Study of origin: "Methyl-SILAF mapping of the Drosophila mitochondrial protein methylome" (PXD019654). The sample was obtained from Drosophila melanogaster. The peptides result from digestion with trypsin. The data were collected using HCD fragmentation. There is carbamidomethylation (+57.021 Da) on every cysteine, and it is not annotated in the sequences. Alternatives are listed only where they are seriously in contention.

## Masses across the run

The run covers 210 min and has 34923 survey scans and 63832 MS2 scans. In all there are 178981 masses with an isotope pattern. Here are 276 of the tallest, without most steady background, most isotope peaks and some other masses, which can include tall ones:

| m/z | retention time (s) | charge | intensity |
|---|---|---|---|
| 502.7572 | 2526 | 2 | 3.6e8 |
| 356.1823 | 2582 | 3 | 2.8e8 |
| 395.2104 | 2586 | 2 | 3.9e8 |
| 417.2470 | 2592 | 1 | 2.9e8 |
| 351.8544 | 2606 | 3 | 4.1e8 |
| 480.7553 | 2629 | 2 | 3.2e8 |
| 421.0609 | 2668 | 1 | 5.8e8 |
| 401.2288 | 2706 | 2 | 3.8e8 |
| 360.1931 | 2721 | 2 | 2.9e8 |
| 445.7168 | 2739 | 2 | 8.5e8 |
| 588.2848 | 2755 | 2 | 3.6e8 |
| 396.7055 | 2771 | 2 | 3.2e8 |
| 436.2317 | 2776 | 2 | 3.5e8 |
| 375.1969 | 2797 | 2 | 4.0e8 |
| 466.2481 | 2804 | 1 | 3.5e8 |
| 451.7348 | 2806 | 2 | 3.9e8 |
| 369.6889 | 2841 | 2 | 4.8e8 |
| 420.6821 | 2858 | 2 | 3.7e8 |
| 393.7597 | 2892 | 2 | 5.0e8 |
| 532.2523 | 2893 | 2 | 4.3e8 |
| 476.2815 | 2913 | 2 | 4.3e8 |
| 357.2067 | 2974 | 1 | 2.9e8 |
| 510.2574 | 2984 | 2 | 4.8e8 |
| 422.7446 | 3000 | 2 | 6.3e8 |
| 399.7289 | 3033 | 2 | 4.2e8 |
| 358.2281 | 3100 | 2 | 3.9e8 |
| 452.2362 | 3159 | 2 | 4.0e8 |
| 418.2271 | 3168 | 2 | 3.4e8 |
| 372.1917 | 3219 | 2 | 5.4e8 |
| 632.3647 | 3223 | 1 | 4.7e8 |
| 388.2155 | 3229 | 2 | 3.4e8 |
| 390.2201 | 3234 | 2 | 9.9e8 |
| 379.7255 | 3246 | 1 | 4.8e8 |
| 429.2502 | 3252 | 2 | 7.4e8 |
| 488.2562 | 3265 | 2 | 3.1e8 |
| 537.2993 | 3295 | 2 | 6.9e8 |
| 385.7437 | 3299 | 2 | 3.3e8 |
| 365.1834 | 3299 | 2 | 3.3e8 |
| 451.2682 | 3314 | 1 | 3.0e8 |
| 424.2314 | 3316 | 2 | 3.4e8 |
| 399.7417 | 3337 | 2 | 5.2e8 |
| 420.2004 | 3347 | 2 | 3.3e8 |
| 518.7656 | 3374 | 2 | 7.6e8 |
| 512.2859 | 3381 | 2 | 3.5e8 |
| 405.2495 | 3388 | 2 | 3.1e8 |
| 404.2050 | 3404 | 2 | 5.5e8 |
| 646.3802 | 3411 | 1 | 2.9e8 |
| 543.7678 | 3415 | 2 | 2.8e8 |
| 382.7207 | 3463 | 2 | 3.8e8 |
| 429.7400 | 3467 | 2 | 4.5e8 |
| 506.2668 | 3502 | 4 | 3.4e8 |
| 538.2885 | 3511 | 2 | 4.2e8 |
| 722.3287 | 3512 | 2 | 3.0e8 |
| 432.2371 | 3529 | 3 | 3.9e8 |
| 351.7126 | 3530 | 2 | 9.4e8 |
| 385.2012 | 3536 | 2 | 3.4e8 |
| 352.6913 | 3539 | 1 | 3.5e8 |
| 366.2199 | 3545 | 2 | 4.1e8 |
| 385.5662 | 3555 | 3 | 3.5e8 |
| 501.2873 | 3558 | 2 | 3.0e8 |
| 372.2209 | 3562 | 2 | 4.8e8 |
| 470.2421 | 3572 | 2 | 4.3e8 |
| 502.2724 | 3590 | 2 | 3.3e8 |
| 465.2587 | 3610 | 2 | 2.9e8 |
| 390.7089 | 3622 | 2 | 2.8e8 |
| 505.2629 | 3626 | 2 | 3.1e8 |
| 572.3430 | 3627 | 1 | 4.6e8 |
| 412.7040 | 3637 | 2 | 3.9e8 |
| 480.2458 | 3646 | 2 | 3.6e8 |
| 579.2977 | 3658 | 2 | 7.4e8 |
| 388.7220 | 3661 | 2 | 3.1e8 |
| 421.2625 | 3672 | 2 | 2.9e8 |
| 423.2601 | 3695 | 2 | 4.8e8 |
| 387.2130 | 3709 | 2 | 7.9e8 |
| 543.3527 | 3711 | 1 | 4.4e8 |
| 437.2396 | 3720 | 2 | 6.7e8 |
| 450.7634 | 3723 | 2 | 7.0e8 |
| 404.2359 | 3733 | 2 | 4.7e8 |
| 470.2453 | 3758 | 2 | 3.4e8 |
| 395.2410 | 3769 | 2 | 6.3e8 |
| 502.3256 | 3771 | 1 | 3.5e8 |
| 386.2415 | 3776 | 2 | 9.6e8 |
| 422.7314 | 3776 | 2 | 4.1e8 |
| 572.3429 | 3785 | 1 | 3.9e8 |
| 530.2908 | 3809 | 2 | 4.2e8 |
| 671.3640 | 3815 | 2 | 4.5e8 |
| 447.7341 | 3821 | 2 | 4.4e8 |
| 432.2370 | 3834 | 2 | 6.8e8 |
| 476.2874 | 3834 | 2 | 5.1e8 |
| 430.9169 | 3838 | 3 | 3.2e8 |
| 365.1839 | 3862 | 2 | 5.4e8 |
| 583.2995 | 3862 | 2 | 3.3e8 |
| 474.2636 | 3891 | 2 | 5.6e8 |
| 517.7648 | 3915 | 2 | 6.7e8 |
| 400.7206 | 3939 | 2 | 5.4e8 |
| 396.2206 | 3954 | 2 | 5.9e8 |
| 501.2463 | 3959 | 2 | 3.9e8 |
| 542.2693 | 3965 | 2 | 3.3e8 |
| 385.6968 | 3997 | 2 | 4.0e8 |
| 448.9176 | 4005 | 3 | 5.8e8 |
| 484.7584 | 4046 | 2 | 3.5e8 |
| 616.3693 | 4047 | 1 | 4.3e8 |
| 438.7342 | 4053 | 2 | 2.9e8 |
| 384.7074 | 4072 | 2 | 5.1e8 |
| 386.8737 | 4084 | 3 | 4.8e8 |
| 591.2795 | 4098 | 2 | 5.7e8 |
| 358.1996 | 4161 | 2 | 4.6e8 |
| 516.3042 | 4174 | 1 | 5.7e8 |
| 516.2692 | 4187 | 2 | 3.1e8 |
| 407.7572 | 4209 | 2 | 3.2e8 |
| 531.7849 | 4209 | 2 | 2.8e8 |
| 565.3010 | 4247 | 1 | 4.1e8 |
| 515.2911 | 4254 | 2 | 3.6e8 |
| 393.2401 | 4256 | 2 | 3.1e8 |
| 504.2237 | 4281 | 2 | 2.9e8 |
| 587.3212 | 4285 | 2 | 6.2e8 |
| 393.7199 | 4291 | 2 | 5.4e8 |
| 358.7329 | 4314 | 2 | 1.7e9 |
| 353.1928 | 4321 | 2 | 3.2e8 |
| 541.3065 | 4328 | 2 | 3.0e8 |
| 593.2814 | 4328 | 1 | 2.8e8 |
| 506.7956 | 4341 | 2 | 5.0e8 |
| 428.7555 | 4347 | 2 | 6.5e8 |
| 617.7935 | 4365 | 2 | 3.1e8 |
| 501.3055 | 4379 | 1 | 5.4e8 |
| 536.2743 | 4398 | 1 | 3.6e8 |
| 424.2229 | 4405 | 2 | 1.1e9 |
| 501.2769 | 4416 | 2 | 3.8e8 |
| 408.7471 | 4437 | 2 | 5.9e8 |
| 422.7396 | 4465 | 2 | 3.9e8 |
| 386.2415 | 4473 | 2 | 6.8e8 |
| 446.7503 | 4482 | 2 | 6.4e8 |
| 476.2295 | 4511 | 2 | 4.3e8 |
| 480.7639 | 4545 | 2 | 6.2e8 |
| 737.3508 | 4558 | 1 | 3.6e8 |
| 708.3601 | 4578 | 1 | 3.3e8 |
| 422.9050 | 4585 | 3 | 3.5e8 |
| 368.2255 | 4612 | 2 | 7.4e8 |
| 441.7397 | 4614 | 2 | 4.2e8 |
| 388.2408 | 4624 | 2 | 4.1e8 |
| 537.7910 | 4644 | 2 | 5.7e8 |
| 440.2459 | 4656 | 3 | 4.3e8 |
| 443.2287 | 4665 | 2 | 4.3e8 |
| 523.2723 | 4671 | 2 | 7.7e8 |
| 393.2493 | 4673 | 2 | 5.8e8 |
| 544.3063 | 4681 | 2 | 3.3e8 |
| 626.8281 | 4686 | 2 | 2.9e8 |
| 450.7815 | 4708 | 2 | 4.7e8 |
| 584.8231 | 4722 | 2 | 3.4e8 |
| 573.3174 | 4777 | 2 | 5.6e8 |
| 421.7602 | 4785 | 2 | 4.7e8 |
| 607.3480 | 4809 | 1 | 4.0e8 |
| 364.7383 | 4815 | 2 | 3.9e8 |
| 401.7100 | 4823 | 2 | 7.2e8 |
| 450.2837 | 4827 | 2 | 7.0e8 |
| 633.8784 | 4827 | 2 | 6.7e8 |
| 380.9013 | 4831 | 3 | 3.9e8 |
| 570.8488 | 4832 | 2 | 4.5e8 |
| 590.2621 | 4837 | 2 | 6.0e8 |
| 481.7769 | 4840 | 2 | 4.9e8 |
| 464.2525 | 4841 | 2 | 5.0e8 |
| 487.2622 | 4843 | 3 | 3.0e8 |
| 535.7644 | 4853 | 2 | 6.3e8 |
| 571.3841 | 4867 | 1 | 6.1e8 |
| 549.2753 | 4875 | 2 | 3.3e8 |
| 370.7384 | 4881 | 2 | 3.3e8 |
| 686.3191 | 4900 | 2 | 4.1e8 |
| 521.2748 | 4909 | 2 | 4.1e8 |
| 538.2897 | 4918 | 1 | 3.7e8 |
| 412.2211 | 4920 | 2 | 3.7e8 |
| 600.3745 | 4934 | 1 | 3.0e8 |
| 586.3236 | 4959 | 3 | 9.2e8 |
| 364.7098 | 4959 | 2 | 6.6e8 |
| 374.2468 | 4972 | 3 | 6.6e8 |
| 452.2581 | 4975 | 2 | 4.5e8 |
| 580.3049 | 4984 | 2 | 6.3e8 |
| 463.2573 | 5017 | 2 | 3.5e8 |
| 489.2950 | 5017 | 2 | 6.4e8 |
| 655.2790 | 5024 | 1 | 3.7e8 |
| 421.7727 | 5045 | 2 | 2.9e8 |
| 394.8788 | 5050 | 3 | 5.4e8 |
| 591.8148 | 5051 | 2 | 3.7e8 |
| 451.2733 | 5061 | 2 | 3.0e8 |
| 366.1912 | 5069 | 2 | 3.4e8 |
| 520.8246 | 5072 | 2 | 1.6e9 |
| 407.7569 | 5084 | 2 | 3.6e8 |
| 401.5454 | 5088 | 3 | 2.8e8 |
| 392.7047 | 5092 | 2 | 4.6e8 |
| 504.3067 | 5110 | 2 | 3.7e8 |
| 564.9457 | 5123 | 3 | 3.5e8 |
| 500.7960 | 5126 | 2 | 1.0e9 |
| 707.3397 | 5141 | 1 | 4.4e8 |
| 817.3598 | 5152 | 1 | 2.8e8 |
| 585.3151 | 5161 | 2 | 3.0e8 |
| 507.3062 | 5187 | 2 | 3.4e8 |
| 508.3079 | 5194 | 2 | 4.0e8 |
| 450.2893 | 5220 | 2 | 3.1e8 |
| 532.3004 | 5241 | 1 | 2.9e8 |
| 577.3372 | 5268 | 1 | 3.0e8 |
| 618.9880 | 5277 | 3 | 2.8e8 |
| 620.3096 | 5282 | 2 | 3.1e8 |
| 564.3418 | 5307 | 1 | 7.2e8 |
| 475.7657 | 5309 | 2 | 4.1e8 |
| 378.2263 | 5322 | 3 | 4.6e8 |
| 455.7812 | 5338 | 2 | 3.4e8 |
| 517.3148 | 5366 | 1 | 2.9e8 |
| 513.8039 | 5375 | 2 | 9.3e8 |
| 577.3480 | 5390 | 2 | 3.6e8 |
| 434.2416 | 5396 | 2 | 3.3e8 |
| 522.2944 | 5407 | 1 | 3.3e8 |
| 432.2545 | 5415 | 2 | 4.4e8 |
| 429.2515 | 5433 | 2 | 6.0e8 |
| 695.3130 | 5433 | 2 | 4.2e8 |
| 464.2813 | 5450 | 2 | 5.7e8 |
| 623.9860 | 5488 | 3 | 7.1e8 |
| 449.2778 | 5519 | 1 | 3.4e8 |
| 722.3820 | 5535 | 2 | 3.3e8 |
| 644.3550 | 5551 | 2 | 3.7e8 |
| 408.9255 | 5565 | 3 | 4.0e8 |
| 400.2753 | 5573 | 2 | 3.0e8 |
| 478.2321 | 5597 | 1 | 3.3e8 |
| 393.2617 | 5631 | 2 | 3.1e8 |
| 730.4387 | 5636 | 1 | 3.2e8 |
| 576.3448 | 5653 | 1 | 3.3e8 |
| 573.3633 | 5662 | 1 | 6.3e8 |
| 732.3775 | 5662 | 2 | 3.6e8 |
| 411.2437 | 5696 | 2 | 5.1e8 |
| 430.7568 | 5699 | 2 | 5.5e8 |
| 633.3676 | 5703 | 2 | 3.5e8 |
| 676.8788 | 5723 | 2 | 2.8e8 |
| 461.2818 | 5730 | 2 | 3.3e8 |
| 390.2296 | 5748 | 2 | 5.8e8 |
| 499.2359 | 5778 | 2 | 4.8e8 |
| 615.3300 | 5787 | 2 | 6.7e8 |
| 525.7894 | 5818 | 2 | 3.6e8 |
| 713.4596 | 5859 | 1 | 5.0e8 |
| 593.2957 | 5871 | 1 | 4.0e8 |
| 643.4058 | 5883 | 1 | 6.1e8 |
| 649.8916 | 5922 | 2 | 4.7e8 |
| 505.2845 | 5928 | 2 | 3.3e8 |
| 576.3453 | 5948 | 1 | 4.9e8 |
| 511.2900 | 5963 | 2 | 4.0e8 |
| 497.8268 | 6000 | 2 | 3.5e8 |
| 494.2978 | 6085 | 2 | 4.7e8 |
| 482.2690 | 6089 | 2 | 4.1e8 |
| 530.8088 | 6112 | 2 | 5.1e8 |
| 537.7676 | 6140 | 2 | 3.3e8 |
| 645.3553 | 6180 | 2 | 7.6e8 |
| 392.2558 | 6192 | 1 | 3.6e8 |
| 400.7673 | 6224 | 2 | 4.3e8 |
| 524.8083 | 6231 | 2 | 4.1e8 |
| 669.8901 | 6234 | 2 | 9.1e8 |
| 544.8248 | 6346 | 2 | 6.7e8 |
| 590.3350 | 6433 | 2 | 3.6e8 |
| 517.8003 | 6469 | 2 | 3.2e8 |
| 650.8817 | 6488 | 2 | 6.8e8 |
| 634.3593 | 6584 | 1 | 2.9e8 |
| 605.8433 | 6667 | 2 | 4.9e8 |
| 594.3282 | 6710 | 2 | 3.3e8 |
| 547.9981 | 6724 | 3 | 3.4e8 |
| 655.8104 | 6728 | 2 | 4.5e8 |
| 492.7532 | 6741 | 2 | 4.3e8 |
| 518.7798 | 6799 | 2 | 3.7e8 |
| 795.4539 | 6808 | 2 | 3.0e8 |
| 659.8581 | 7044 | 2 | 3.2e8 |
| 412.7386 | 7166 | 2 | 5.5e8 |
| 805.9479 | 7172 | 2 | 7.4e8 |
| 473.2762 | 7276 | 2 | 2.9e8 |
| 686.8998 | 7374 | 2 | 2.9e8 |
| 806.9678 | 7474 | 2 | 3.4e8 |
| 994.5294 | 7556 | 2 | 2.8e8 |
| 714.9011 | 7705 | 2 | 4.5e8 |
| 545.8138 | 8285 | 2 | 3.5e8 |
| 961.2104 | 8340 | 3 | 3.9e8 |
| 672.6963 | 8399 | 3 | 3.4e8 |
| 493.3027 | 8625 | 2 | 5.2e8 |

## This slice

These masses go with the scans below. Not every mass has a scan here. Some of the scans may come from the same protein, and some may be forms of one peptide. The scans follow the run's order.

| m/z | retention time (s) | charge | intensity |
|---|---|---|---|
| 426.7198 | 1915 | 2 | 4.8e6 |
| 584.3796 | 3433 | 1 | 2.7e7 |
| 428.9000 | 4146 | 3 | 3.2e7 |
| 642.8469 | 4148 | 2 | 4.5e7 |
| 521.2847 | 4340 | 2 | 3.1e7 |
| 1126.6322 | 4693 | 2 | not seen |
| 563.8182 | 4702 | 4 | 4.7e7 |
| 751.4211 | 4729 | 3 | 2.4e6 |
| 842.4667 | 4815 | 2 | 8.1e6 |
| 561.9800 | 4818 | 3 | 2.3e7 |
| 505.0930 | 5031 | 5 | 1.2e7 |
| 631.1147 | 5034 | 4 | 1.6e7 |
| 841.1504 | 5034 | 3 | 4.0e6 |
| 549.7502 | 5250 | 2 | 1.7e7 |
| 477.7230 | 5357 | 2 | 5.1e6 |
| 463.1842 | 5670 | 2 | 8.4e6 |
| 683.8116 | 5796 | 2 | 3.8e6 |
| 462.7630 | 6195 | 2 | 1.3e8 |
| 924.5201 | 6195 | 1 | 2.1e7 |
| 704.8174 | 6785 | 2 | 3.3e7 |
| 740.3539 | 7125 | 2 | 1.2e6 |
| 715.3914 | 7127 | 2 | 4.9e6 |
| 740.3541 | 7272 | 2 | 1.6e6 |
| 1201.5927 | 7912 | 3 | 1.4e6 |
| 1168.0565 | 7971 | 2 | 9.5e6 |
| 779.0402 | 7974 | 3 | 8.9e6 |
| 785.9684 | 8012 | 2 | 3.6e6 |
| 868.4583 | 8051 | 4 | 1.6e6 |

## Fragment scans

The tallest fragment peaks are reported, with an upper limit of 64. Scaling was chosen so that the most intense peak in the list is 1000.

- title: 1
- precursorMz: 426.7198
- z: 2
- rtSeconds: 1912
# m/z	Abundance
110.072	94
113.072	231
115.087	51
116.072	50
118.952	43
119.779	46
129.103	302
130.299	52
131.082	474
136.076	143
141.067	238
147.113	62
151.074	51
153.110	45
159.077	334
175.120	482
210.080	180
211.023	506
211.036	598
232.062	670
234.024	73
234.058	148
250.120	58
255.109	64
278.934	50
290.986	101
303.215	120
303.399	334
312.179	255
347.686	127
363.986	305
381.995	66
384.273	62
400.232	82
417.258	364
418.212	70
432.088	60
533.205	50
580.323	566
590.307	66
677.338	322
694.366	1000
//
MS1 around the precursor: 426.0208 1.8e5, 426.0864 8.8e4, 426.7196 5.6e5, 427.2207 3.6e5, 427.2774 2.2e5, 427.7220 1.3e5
Match: GTNYNKR, probability 99%
Protein: Succinyl-CoA:3-ketoacid-coenzyme A transferase, mitochondrial (Scot, Q9W058)
What each peak is: y5 694.37; y4 580.32; y1 175.12; a2 131.08; y3 417.26; b2 159.08; y5-NH3 677.34; b2-H2O 141.07; imm. Y 136.08; y5++ 347.69; y2 303.22; y3-NH3 400.23; precursor-NH3++ 418.21; b3-H2O 255.11; b5-NH3 533.21

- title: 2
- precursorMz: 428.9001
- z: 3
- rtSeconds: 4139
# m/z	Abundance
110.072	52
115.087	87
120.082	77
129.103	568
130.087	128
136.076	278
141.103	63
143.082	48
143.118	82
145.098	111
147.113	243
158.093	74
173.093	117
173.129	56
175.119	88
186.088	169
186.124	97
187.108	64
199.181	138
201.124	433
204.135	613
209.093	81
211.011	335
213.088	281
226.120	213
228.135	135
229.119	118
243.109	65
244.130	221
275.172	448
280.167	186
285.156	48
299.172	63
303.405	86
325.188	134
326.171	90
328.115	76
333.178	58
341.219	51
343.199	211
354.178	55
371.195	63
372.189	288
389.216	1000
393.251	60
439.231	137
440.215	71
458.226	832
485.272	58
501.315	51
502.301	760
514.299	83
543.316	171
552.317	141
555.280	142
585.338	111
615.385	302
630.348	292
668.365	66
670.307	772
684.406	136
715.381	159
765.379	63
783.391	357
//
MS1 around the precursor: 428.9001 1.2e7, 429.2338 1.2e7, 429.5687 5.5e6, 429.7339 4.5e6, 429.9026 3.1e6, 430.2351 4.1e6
Match: DKVDPDLINAGK, probability 99%
Protein: Succinyl-CoA:3-ketoacid-coenzyme A transferase, mitochondrial (Scot, Q9W058)
What each peak is: y4 389.22; b4 458.23; b6 670.31; y5 502.30; y2 204.14; y1-H2O 129.10; y3 275.17; internal DL-CO 201.12; b7 783.39; y6 615.39; y4-NH3 372.19; internal DP 213.09; y1 147.11; b2 244.13; b2-H2O 226.12; b3 343.20; internal NA 186.09; b5 555.28; internal IN 228.14; b3-H2O 325.19; y1-NH3 130.09; internal DL 229.12; y11++ 585.34; y2-H2O 186.12; b3-NH3 326.17; internal DPD 328.12; internal NA-CO 158.09; b4-H2O 440.22; internal NAG 243.11; y2-NH3 187.11; b7-H2O 765.38; internal INA 299.17; y5-NH3 485.27; internal LIN 341.22

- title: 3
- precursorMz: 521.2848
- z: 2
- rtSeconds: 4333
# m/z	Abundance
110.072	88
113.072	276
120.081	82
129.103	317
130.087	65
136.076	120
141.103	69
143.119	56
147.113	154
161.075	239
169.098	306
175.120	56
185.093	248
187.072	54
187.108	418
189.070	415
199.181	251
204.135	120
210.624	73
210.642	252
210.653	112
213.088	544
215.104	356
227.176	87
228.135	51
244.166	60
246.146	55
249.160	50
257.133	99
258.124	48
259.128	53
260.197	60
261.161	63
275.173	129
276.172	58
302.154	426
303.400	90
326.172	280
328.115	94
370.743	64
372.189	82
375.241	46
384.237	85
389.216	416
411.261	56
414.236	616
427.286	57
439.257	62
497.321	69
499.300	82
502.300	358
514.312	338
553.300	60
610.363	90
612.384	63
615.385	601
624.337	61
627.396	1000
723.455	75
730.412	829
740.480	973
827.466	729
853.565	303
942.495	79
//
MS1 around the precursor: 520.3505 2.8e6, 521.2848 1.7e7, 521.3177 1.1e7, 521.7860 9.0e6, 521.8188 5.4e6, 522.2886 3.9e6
Relative to scan 2, this peptide measures about 243.12 Da lighter. Recurring here: scan 2's y1, y2, y3, y4, y5 and y6. Shifted by that mass: scan 2's b4 to 215.10 (b2 here).
Match: VDPDLINAGK, probability 99%
Protein: Succinyl-CoA:3-ketoacid-coenzyme A transferase, mitochondrial (Scot, Q9W058)
What each peak is: y7 730.41; y8 827.47; y8++ 414.24; y6 615.39; a2 187.11; y4 389.22; y5 502.30; b2 215.10; y1-H2O 129.10; internal PDL 326.17; y1 147.11; y3 275.17; y2 204.14; internal DPD 328.12; y4-NH3 372.19; y9 942.50; y1-NH3 130.09; internal PDLI 439.26; internal PDLINA 624.34; internal PDLIN 553.30
Looks chimeric with: GMIILNRPK (2+, m/z 521.32): b2 189.07; y2 244.17; b3 302.15; y4 514.31; y5 627.40; y6 740.48; y7 853.57

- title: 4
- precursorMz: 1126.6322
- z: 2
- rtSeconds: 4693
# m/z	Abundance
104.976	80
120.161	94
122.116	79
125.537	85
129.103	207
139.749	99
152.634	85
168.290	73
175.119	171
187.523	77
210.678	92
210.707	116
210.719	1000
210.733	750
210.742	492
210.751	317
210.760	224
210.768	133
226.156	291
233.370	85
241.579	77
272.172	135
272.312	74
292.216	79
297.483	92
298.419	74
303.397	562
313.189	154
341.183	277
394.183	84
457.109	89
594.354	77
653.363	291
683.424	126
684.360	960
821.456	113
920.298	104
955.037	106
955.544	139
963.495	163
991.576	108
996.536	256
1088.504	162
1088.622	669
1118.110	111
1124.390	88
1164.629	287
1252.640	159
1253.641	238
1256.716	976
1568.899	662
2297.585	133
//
Match: ITEPKDPSKPAPPPNPAQVLR, probability 90%
Protein: Succinyl-CoA:3-ketoacid-coenzyme A transferase, mitochondrial (Scot, Q9W058)
What each peak is: y12 1256.72; b6 684.36; y10 1088.62; y15 1568.90; internal PKDPSK 653.36; b11 1164.63; internal PKD 341.18; b9 996.54; y1 175.12; internal PSK 313.19; y18++ iso1 955.54; y6 683.42; precursor-NH3++ 1118.11; y9 991.58; y18++ 955.04

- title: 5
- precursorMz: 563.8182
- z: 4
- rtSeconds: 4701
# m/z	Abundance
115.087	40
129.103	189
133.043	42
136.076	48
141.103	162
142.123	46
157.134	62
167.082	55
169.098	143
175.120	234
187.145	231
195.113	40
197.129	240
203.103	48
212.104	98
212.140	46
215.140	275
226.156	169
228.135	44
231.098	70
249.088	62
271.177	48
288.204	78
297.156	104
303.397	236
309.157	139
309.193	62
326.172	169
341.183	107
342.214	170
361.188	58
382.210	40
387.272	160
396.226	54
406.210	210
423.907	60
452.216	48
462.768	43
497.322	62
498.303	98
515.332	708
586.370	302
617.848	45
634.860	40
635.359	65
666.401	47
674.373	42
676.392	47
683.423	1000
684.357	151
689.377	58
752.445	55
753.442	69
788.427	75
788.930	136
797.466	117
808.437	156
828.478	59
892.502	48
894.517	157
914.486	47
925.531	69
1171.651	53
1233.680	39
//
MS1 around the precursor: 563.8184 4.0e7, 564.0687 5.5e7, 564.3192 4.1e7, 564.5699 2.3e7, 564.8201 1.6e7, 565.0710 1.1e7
Same neutral mass as scan 4, at another charge and at about the same time. Recurring here: that scan's b6, y1 and y6.
Match: ITEPKDPSKPAPPPNPAQVLR, probability 99%
Protein: Succinyl-CoA:3-ketoacid-coenzyme A transferase, mitochondrial (Scot, Q9W058)
What each peak is: y6 683.42; y4 515.33; y5 586.37; b2 215.14; b2-H2O 197.13; y1 175.12; a2 187.15; internal PPPN 406.21; y6++ 342.21; internal PK 226.16; b3-H2O 326.17; internal PA-CO 141.10; y3 387.27; y8 894.52; b6 684.36; internal PA 169.10; internal PPN 309.16; y7 797.47; internal PKD 341.18; internal PAQ 297.16; internal PN 212.10; y4-NH3 498.30; y2 288.20; internal TE 231.10; y4-H2O 497.32; internal PAQV 396.23; y2-NH3 271.18; internal TE-CO 203.10; y6-NH3 666.40; internal QV 228.14; internal PP 195.11

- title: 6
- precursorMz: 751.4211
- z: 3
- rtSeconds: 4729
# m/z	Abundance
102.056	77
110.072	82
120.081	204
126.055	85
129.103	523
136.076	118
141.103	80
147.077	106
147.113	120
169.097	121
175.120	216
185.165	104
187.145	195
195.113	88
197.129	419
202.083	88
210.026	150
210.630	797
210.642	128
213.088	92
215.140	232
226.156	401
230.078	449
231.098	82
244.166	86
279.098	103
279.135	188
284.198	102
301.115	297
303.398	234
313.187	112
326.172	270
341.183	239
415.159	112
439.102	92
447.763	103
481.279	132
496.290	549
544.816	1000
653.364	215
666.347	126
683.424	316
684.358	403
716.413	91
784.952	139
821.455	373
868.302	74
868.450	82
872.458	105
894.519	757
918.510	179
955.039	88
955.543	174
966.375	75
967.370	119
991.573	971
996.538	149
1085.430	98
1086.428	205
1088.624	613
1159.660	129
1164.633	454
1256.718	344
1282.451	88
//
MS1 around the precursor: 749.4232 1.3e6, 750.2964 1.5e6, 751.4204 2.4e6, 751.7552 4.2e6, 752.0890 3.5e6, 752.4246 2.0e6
The same neutral mass as scan 5, in a different charge state and at about the same time. Shared peaks include scan 5's b2, b6, y1, y6 and y8.
Match: ITEPKDPSKPAPPPNPAQVLR, probability 99%
Protein: Succinyl-CoA:3-ketoacid-coenzyme A transferase, mitochondrial (Scot, Q9W058)
What each peak is: y10++ 544.82; y9 991.57; y8 894.52; y10 1088.62; y9++ 496.29; b11 1164.63; b2-H2O 197.13; b6 684.36; internal PK 226.16; y12 1256.72; y6 683.42; b3-H2O 326.17; internal PKD 341.18; b2 215.14; y1 175.12; internal PKDPSK 653.36; a2 187.15; y18++ iso1 955.54; b9 996.54; y15++ 784.95; internal PSKPA 481.28; y11 1159.66; b6-H2O 666.35; internal PA 169.10; internal PSK 313.19; y8++ 447.76; internal DP 213.09; internal PP 195.11; y18++ 955.04; internal TE 231.10; b8 868.45; internal PA-CO 141.10; imm. E 102.06

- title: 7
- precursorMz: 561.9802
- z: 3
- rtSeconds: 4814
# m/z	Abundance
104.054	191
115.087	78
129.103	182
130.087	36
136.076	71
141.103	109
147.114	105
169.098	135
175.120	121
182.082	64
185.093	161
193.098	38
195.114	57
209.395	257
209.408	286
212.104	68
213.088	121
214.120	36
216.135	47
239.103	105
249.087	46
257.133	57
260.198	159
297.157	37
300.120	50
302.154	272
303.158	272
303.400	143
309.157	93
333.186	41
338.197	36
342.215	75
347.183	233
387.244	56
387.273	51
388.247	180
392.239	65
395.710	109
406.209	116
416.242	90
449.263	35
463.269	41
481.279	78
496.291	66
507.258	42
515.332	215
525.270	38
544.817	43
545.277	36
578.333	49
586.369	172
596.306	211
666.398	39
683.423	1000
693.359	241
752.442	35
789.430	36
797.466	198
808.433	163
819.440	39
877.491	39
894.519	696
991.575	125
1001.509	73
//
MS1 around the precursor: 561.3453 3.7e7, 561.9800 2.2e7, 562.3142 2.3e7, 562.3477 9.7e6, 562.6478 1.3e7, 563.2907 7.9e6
Relative to scan 6, the neutral mass is about 568.32 Da lighter. Shared peaks include that scan's y1, y6, y8, y9, y9++ and y10++. Shifted by that mass: that scan's b8 to 300.12 (b3 here), b11 to 596.31 (b6 here).
Match: DPSKPAPPPNPAQVLR, probability 99%
Protein: Succinyl-CoA:3-ketoacid-coenzyme A transferase, mitochondrial (Scot, Q9W058)
What each peak is: y6 683.42; y8 894.52; b7 693.36; b7++ 347.18; y4 515.33; b6 596.31; y7 797.47; y5 586.37; a2 185.09; internal PA 169.10; y9 991.58; y1 175.12; b2 213.09; internal PPPN 406.21; internal PA-CO 141.10; b8++ 395.71; internal PPN 309.16; internal PSKPA 481.28; y6++ 342.22; b10 1001.51; internal PN 212.10; y9++ 496.29; internal PP 195.11; y3 387.27; b3 300.12; internal PSKPAP 578.33; internal SK 216.14; y10++ 544.82; b5-H2O 507.26; y6-NH3 666.40; y8-NH3 877.49; b5 525.27; internal PAQ 297.16

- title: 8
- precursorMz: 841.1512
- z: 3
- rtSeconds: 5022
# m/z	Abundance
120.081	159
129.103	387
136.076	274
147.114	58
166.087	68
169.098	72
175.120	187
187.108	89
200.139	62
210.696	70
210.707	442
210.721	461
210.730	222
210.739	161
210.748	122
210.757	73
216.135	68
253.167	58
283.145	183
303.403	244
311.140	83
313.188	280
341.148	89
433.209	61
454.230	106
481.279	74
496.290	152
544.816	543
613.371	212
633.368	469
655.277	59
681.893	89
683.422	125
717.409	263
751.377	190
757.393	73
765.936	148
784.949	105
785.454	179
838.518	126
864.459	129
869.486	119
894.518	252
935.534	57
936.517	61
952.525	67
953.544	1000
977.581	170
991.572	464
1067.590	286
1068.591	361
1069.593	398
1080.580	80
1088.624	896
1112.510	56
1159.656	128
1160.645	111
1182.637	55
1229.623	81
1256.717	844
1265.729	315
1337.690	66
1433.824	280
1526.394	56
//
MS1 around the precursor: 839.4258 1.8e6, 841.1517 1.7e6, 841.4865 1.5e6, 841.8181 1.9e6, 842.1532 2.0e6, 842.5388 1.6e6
Against scan 4, the neutral mass is about 269.18 Da heavier. Recurring here: that scan's y1, y6, y9, y10 and y12. Shifted by that mass: that scan's b6 to 953.54 (b8 here), b9 to 1265.73 (b11 here), b11 to 1433.82 (b13 here).
Match: LRITEPKDPSKPAPPPNPAQVLR, probability 90%
Protein: Succinyl-CoA:3-ketoacid-coenzyme A transferase, mitochondrial (Scot, Q9W058)
What each peak is: b8 953.54; y10 1088.62; y12 1256.72; y10++ 544.82; b11++ 633.37; y9 991.57; b11 1265.73; internal PSK 313.19; b13 1433.82; b13++ 717.41; y8 894.52; b5 613.37; y1 175.12; y15++ iso1 785.45; y9++ 496.29; b14++ 765.94; y11 1159.66; b7 838.52; y6 683.42; y15++ 784.95; b12++ 681.89; internal PSKPA 481.28; internal PA 169.10; internal SK 216.14; b8-NH3 936.52; b2-NH3 253.17; b8-H2O 935.53

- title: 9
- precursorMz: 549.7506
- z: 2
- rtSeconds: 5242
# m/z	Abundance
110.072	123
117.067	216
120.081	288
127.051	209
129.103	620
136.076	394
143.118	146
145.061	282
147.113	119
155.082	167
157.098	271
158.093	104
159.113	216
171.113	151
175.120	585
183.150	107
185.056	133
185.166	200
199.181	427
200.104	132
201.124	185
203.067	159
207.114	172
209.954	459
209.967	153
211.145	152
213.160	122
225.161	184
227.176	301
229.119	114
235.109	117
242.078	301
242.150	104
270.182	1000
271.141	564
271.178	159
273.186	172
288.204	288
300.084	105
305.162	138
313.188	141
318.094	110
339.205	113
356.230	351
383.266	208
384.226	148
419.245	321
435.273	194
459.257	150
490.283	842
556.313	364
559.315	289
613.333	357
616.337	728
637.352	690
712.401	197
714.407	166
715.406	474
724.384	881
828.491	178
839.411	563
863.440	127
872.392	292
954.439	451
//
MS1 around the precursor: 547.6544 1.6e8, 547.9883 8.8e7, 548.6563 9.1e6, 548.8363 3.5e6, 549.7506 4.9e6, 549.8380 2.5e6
Match: GSDDSFAMIR, probability 99%
Protein: Succinyl-CoA:3-ketoacid-coenzyme A transferase, mitochondrial (Scot, Q9W058)
What each peak is: y6 724.38; y4 490.28; y5 637.35; y1 175.12; y7 839.41; y8 954.44; y3 419.25; b3-H2O 242.08; y2 288.20; imm. F 120.08; b2 145.06; a2 117.07; b2-H2O 127.05; y2-NH3 271.18; internal SDD 318.09; internal SDD-H2O 300.08; y1-NH3 158.09

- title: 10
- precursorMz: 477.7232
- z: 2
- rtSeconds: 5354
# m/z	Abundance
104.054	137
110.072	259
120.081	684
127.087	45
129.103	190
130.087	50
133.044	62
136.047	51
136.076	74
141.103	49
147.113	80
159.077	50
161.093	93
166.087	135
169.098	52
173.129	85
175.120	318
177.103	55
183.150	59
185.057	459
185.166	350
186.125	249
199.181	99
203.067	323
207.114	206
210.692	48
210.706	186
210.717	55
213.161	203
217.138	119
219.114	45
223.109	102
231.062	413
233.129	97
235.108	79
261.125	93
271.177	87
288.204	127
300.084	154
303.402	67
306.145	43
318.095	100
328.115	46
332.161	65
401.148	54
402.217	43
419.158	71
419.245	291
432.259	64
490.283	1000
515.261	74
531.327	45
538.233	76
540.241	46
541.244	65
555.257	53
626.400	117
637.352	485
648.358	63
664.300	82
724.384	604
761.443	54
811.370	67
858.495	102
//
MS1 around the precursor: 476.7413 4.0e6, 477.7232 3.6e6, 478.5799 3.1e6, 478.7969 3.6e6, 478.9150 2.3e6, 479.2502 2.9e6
Compared with scan 9, this peptide measures about 144.05 Da lighter. Recurring here: scan 9's y1, y2, y3, y4, y5 and y6.
Match: DDSFAMIR, probability 99%
Protein: Succinyl-CoA:3-ketoacid-coenzyme A transferase, mitochondrial (Scot, Q9W058)
What each peak is: y4 490.28; imm. F 120.08; y6 724.38; y5 637.35; b2 231.06; a2 203.07; y1 175.12; y3 419.25; internal SF-CO 207.11; b3-H2O 300.08; imm. M 104.05; y2 288.20; b3 318.10; y2-NH3 271.18; internal SF 235.11; internal FA 219.11; internal SFA 306.15; y3-NH3 402.22

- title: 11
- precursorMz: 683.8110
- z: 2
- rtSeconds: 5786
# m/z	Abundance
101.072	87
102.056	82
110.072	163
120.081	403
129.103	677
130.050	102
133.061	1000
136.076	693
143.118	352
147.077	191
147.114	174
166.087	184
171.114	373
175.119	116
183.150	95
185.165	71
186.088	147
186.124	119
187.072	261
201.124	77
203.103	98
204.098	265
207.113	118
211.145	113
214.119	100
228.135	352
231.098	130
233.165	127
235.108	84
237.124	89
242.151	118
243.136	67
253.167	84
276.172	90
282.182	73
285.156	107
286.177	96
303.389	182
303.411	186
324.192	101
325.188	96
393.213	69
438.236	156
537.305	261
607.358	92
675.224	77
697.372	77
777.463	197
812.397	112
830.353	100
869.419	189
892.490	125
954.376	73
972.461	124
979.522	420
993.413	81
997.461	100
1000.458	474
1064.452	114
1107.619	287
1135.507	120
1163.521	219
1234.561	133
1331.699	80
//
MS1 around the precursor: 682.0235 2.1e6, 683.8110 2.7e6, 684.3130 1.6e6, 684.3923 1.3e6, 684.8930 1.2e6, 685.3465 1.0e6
Match: VALEFHDGMYAN, probability 99%
Protein: Succinyl-CoA:3-ketoacid-coenzyme A transferase, mitochondrial (Scot, Q9W058)
What each peak is: y1 133.06; imm. Y 136.08; b9 1000.46; imm. F 120.08; b2 171.11; a2 143.12; y2 204.10; y2-NH3 187.07; b10 1163.52; b8 869.42; imm. H 110.07; y2-H2O 186.09; b11 1234.56; a9 972.46; internal YA-CO 207.11; b7 812.40; internal YA 235.11; imm. E 102.06; b6 697.37; y8 954.38; internal LE 243.14

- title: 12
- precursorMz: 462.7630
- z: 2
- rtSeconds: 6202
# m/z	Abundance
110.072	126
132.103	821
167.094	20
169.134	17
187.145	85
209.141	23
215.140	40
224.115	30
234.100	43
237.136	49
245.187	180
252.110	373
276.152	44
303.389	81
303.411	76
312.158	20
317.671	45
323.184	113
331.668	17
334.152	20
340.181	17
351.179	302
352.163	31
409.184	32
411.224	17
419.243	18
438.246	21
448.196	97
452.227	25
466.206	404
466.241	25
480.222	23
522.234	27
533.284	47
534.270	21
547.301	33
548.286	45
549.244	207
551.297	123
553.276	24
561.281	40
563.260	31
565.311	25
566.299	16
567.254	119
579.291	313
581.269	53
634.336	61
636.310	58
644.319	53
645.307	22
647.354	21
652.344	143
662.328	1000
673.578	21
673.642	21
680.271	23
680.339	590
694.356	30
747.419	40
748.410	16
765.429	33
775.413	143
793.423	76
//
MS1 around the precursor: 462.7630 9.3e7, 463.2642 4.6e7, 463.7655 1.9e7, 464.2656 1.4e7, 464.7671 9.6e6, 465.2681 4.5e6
Match: GGHVDITIL, probability 99%
Protein: Succinyl-CoA:3-ketoacid-coenzyme A transferase, mitochondrial (Scot, Q9W058)
What each peak is: b7-H2O 662.33; y1 132.10; b7 680.34; b5 466.21; b3 252.11; b6 579.29; b4 351.18; y2 245.19; b8-H2O 775.41; a7 652.34; imm. H 110.07; a6 551.30; a4 323.18; b5-H2O 448.20; internal IT-CO 187.15; b8 793.42; internal HV 237.14; b3-H2O 234.10; internal IT 215.14; b6-H2O 561.28; a8 765.43; internal GHVD 409.18; internal HVD 352.16; a3 224.12; internal HV-CO 209.14; b7-H2O++ 331.67

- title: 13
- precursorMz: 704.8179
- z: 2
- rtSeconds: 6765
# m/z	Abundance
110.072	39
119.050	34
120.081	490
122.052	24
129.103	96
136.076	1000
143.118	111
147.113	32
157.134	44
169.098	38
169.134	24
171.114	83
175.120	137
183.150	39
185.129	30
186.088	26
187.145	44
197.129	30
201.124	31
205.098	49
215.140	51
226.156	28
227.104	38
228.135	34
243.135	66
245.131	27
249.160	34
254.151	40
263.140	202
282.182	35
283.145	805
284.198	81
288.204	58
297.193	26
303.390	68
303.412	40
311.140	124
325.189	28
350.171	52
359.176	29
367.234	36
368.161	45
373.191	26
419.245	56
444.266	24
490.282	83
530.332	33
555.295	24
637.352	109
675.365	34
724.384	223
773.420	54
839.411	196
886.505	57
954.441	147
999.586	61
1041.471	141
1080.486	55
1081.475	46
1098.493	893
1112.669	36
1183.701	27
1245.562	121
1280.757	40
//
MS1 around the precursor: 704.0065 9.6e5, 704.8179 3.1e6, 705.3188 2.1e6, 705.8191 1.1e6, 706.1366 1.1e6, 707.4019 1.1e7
Compared with scan 9, this peptide measures about 310.13 Da heavier. Recurring here: that scan's y1, y2, y3, y4, y5, y6, y7 and y8.
Match: YFGSDDSFAMIR, probability 99%
Protein: Succinyl-CoA:3-ketoacid-coenzyme A transferase, mitochondrial (Scot, Q9W058)
What each peak is: imm. Y 136.08; y10 1098.49; a2 283.15; imm. F 120.08; y6 724.38; y7 839.41; y8 954.44; y9 1041.47; y1 175.12; b2 311.14; y11 1245.56; y5 637.35; y4 490.28; y2 288.20; y3 419.25; y10-H2O 1080.49; internal FG 205.10; y10-NH3 1081.48; b3 368.16; internal MI 245.13

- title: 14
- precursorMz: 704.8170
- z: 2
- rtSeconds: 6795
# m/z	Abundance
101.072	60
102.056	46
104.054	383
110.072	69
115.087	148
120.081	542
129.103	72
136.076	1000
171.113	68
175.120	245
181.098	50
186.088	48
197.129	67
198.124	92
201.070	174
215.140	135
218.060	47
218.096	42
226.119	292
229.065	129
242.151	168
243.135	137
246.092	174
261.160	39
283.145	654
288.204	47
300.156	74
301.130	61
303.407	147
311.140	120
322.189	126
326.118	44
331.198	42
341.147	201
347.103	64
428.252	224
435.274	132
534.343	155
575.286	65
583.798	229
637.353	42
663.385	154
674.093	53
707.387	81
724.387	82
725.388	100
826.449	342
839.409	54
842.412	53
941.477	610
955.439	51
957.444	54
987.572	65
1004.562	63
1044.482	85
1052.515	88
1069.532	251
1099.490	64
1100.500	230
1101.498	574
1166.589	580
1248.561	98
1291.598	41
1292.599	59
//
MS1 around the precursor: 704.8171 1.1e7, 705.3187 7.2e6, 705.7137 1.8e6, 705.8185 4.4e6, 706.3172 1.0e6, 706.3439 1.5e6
The same precursor as scan 13. Recurring here: scan 13's b2, y1, y2, y5, y6 and y7.
Match: YFGSDDSFAMIR, probability 80%
Protein: Succinyl-CoA:3-ketoacid-coenzyme A transferase, mitochondrial (Scot, Q9W058), if the peptide is right
What each peak is: imm. Y 136.08; a2 283.15; imm. F 120.08; imm. M 104.05; y1 175.12; b2 311.14; y6 724.39; y7 839.41; y2 288.20; y5 637.35

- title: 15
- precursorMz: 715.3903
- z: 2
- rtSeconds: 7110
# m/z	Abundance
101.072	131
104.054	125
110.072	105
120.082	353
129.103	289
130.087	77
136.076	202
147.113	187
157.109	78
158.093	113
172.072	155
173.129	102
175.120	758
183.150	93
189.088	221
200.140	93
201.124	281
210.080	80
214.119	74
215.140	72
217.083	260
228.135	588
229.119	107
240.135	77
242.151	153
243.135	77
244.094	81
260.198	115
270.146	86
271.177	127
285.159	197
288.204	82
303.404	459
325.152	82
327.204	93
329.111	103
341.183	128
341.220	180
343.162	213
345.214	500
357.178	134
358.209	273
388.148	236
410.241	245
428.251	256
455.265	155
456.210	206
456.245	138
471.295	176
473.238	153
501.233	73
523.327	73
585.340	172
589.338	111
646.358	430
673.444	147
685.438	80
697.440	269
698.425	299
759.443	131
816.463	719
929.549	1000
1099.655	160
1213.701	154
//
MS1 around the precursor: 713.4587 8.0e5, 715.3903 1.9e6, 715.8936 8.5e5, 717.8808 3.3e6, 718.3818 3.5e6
Match: SENGILGLGPFPTK, probability 99%
Protein: Succinyl-CoA:3-ketoacid-coenzyme A transferase, mitochondrial (Scot, Q9W058)
What each peak is: y9 929.55; y8 816.46; internal GLG 228.14; y3 345.21; y6 646.36; imm. F 120.08; y1-H2O 129.10; b2 217.08; b4 388.15; a2 189.09; internal NGI 285.16; y1 147.11; internal GILG 341.22; y11 1099.66; y12 1213.70; a5 473.24; y7 759.44; y5 589.34; y3-H2O 327.20; y1-NH3 130.09; b5 501.23

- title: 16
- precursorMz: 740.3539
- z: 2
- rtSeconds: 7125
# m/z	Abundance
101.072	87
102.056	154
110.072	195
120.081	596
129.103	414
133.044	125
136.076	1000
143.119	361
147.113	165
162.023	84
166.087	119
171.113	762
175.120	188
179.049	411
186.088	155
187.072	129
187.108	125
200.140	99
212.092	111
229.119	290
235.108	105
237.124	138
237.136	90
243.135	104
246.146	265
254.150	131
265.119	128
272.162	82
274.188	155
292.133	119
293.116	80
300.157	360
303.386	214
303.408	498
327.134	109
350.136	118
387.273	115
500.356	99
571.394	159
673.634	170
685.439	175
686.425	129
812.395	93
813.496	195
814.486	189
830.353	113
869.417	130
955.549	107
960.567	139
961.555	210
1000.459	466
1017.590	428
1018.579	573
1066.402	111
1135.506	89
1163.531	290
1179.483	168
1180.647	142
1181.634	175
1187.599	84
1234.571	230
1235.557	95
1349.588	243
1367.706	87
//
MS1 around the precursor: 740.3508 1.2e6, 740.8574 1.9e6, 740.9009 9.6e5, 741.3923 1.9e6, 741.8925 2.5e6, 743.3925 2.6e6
Relative to scan 11, the neutral mass is about 113.09 Da heavier. Shared peaks include scan 11's b2, b7, b8, b9, b10 and b11. Moved by the same mass: that scan's y1 to 246.15 (y2 here).
Match: VALEFHDGMYANL, probability 99%
Protein: Succinyl-CoA:3-ketoacid-coenzyme A transferase, mitochondrial (Scot, Q9W058)
What each peak is: imm. Y 136.08; b2 171.11; imm. F 120.08; b9 1000.46; a2 143.12; y3-NH3 300.16; b10 1163.53; y2-NH3 229.12; y2 246.15; b11 1234.57; imm. H 110.07; y10-NH3 1179.48; imm. E 102.06; b8 869.42; b7 812.40

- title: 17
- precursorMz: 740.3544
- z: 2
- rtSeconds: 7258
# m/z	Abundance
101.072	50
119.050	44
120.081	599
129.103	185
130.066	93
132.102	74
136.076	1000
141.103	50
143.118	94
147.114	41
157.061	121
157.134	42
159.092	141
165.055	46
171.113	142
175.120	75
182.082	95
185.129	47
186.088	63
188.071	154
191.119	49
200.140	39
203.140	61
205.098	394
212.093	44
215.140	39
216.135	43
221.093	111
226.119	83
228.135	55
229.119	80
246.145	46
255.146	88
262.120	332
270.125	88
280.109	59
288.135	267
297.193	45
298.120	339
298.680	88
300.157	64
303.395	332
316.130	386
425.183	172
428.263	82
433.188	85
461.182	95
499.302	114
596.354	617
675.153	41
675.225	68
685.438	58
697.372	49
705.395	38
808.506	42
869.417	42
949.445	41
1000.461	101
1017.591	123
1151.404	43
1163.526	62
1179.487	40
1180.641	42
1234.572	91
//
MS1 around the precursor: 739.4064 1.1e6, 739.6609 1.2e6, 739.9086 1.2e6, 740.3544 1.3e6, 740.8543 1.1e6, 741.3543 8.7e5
The same precursor as scan 16, but 2 min later. Recurring here: that scan's b2, b8, b9, b10, b11 and y2.
Match: VALEFHDGMYANL, probability 90%
Protein: Succinyl-CoA:3-ketoacid-coenzyme A transferase, mitochondrial (Scot, Q9W058)
What each peak is: imm. Y 136.08; imm. F 120.08; b2 171.11; b9 1000.46; a2 143.12; b11 1234.57; y2-NH3 229.12; y1 132.10; y3-NH3 300.16; b10 1163.53; y2-H2O 228.14; b6 697.37; y2 246.15; b8 869.42; y10-NH3 1179.49

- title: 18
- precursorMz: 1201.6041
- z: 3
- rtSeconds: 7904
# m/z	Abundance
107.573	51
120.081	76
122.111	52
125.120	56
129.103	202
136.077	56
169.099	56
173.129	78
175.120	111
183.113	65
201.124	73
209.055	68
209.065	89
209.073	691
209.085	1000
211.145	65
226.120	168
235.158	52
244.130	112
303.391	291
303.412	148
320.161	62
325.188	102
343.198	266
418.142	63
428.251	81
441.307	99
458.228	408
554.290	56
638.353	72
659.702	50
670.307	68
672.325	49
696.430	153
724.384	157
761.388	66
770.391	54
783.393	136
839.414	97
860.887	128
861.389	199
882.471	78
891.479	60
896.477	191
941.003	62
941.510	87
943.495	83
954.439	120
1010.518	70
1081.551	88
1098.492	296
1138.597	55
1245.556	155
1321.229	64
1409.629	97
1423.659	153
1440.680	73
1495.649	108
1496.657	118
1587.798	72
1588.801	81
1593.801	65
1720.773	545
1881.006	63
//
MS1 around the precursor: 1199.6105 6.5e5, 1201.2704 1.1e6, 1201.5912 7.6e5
Match: DKVDPDLINAGKESVTVVPGASYFGSDDSFAMIR via the M+2 peak, probability 90%
Protein: Succinyl-CoA:3-ketoacid-coenzyme A transferase, mitochondrial (Scot, Q9W058)
What each peak is: y16 1720.77; b4 458.23; y10 1098.49; b3 343.20; y16++ iso1 861.39; b8 896.48; b2-H2O 226.12; y6 724.38; y11 1245.56; b7 783.39; y16++ 860.89; y8 954.44; y13 iso1 1496.66; b2 244.13; y1 175.12; y13 1495.65; b3-H2O 325.19; y7 839.41; b10 1081.55; b18++ iso1 941.51; internal VT-CO 173.13; b17-H2O++ 882.47; imm. F 120.08; internal VT 201.12; b9 1010.52; b6 670.31; internal VT-H2O 183.11; b18 1881.01; b18++ 941.00; b17++ 891.48; imm. Y 136.08

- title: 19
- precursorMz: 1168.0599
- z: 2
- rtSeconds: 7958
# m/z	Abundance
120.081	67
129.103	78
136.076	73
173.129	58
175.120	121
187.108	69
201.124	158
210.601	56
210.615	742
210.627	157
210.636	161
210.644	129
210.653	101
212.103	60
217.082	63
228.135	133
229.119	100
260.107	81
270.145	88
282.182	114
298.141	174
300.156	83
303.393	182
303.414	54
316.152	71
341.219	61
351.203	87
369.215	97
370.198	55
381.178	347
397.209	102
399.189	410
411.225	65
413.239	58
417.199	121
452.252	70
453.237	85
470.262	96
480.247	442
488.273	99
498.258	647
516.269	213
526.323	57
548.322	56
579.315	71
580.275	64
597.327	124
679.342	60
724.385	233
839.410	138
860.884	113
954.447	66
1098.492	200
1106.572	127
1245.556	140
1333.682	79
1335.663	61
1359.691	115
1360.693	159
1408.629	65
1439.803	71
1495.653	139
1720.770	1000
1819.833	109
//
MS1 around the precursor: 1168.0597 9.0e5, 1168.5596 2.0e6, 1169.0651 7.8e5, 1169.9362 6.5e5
Compared with scan 13, this peptide measures about 926.48 Da heavier. Shared peaks include that scan's y1, y6, y7, y8, y10 and y11.
Match: ESVTVVPGASYFGSDDSFAMIR, probability 99%
Protein: Succinyl-CoA:3-ketoacid-coenzyme A transferase, mitochondrial (Scot, Q9W058)
What each peak is: y16 1720.77; b5-H2O 498.26; b4-H2O 399.19; y6 724.39; b5 516.27; y10 1098.49; b3-H2O 298.14; internal VT 201.12; y11 1245.56; y13 1495.65; y7 839.41; b6-H2O 597.33; y1 175.12; b4 417.20; y16++ 860.88; y17 1819.83; a5 488.27; imm. Y 136.08; b3 316.15; internal SV 187.11; imm. F 120.08; y8 954.45; y12 1408.63; b2 217.08; internal VT-CO 173.13

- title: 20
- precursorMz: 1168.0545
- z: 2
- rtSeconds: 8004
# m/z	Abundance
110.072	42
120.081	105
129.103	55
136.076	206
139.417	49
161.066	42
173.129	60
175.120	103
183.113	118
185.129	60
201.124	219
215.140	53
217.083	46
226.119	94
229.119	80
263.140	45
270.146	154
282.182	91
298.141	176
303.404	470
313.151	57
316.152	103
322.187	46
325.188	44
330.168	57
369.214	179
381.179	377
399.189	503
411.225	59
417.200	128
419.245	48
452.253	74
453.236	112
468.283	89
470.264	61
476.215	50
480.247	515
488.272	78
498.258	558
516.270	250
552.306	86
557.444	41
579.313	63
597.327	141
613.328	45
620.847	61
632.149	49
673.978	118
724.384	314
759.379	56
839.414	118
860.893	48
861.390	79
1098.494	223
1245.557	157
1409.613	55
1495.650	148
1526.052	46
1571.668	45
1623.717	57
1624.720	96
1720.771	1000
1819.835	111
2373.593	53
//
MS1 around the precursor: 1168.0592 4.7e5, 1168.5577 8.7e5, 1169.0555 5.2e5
The same precursor as scan 19. Shared peaks include that scan's y6, y7, y10, y11, y13, y16, y16++ and y17.
Match: ESVTVVPGASYFGSDDSFAMIR, probability 99%
Protein: Succinyl-CoA:3-ketoacid-coenzyme A transferase, mitochondrial (Scot, Q9W058)
What each peak is: y16 1720.77; b5-H2O 498.26; b4-H2O 399.19; y6 724.38; b5 516.27; y10 1098.49; internal VT 201.12; imm. Y 136.08; b3-H2O 298.14; y11 1245.56; y13 1495.65; b6-H2O 597.33; b4 417.20; internal VT-H2O 183.11; y7 839.41; y17 1819.84; imm. F 120.08; b3 316.15; y1 175.12; y15 iso1 1624.72; internal PGA 226.12; y16++ iso1 861.39; a5 488.27; internal VT-CO 173.13; internal PGAS 313.15; y15 1623.72; internal PGASY 476.22; y3 419.25; y16++ 860.89; b2 217.08; internal VPGA 325.19

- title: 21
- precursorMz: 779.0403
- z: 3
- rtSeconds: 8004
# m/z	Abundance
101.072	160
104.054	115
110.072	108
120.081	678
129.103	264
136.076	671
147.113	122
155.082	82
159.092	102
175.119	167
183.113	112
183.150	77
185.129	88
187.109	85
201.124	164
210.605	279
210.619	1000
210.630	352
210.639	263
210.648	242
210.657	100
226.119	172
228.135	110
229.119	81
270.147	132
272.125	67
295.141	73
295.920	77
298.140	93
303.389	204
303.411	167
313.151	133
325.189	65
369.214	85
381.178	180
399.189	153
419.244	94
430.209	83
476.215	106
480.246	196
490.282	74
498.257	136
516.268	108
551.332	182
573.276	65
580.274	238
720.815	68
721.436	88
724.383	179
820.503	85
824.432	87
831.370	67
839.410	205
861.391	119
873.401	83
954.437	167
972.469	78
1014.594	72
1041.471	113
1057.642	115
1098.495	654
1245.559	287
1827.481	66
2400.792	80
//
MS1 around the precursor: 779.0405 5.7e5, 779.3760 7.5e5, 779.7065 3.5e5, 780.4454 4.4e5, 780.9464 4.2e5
The same neutral mass as scan 20, at another charge and at about the same time. The peaks in common include scan 20's b5, y1, y3, y6, y7, y10 and y11.
Match: ESVTVVPGASYFGSDDSFAMIR, probability 90%
Protein: Succinyl-CoA:3-ketoacid-coenzyme A transferase, mitochondrial (Scot, Q9W058)
What each peak is: imm. F 120.08; imm. Y 136.08; y10 1098.50; y11 1245.56; y7 839.41; y6 724.38; internal PGA 226.12; y8 954.44; y1 175.12; b4-H2O 399.19; b5-H2O 498.26; internal PGAS 313.15; imm. M 104.05; y9 1041.47; b5 516.27; internal PGASY 476.22; y3 419.24; b3-H2O 298.14; y4 490.28; internal VPGA 325.19

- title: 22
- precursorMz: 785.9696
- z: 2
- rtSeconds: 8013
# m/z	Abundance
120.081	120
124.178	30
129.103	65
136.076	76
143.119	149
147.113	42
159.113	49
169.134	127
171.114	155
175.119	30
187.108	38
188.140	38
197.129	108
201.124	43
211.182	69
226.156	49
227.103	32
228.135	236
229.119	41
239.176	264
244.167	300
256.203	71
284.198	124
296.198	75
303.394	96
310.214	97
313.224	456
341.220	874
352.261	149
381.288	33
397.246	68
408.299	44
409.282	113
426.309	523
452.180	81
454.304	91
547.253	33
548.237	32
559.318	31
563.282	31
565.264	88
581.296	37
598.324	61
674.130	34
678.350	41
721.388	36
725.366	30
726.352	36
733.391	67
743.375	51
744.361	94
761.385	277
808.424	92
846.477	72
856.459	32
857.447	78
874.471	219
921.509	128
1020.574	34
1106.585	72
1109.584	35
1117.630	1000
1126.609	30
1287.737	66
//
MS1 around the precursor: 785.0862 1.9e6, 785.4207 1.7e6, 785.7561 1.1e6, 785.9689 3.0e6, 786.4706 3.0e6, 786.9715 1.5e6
Match: LGIGIPVLSSNYIPK, probability 99%
Protein: Succinyl-CoA:3-ketoacid-coenzyme A transferase, mitochondrial (Scot, Q9W058)
What each peak is: y10 1117.63; b4 341.22; a5 426.31; a4 313.22; y2 244.17; internal GIG 228.14; b2 171.11; a2 143.12; y8 921.51; internal PV-CO 169.13; b3 284.20; internal PV 197.13; internal IPV 310.21; y7 808.42; b5 454.30; internal SSNY 452.18; imm. Y 136.08; a3 256.20; internal PVLS 397.25; y12 1287.74; y1-H2O 129.10; internal PVLSSN 598.32; y2-H2O 226.16; internal LS 201.12; y1 147.11; y6 721.39; y9 1020.57; y10++ 559.32

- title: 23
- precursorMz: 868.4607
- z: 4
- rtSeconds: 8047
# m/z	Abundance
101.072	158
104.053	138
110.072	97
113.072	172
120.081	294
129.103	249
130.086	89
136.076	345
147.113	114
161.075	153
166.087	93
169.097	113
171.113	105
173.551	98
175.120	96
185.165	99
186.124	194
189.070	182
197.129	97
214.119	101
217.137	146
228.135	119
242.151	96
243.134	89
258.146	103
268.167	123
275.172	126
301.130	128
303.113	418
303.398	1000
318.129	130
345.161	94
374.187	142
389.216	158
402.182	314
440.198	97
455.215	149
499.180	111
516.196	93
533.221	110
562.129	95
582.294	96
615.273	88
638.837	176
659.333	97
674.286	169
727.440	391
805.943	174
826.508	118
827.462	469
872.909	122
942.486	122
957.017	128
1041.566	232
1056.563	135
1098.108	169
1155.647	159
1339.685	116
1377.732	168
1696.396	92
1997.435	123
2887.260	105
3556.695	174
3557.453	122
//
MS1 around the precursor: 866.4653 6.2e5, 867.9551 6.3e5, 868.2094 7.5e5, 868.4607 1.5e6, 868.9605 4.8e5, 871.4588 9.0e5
Match: GMNVMLQSENGILGLGPFPTKDKVDPDLINAGK via the M+2 peak, probability 80%; GMNVMLQSEN[+0.9840]GILGLGPFPTKDKVDPDLINAGK via the M+1 peak, probability 10%
Protein: Succinyl-CoA:3-ketoacid-coenzyme A transferase, mitochondrial (Scot, Q9W058)
What each peak is, assuming the first: y8 827.46; b3 303.11; b4 402.18; imm. F 120.08; y1-H2O 129.10; y10 1041.57; y2-H2O 186.12; b2 189.07; y15++ 805.94; y21++ 1098.11; imm. Q 101.07; y4 389.22; a2 161.08; a4 374.19; imm. M 104.05; y3 275.17; internal LGP 268.17; y9 942.49; internal GLG 228.14; y1 147.11; b5 533.22; y3-NH3 258.15; internal MNV 345.16; b5-NH3 516.20; y1-NH3 130.09

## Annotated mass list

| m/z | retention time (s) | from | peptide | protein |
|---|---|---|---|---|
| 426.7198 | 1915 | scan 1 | GTNYNKR | Scot |
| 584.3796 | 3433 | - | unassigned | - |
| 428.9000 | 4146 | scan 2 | DKVDPDLINAGK | Scot |
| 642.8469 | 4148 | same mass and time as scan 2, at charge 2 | DKVDPDLINAGK | Scot |
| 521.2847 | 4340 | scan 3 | VDPDLINAGK | Scot |
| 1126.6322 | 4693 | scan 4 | ITEPKDPSKPAPPPNPAQVLR | Scot |
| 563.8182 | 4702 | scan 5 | ITEPKDPSKPAPPPNPAQVLR | Scot |
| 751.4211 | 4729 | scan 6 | ITEPKDPSKPAPPPNPAQVLR | Scot |
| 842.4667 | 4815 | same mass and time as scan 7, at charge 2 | DPSKPAPPPNPAQVLR | Scot |
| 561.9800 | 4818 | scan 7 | DPSKPAPPPNPAQVLR | Scot |
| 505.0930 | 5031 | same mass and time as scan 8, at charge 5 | LRITEPKDPSKPAPPPNPAQVLR | Scot |
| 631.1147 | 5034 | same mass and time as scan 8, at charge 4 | LRITEPKDPSKPAPPPNPAQVLR | Scot |
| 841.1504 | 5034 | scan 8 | LRITEPKDPSKPAPPPNPAQVLR | Scot |
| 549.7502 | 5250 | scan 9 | GSDDSFAMIR | Scot |
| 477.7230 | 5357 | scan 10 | DDSFAMIR | Scot |
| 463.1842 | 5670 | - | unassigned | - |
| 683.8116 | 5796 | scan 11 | VALEFHDGMYAN | Scot |
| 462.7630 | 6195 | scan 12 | GGHVDITIL | Scot |
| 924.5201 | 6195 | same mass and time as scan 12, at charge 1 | GGHVDITIL | Scot |
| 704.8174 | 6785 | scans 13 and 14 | YFGSDDSFAMIR | Scot |
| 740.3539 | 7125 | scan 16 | VALEFHDGMYANL | Scot |
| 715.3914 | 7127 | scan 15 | SENGILGLGPFPTK | Scot |
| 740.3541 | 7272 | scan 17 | VALEFHDGMYANL | Scot |
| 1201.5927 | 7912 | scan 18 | DKVDPDLINAGKESVTVVPGASYFGSDDSFAMIR via the M+2 peak | Scot |
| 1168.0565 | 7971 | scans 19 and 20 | ESVTVVPGASYFGSDDSFAMIR | Scot |
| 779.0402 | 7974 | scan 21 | ESVTVVPGASYFGSDDSFAMIR | Scot |
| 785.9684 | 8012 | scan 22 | LGIGIPVLSSNYIPK | Scot |
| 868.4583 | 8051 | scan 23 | GMNVMLQSENGILGLGPFPTKDKVDPDLINAGK via the M+2 peak (uncertain) | Scot |

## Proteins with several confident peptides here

- Scans 1, 2, 3, 4, 5, 6, 7, 8, 9, 10, 11, 12, 13, 15, 16, 17, 18, 19, 20, 21, 22 and 23: 17 peptides of Succinyl-CoA:3-ketoacid-coenzyme A transferase, mitochondrial (Scot, Q9W058). These scans cover residues 266-272, 276-298 and 305-395 of its 516 residues. Scan 14 may belong here too.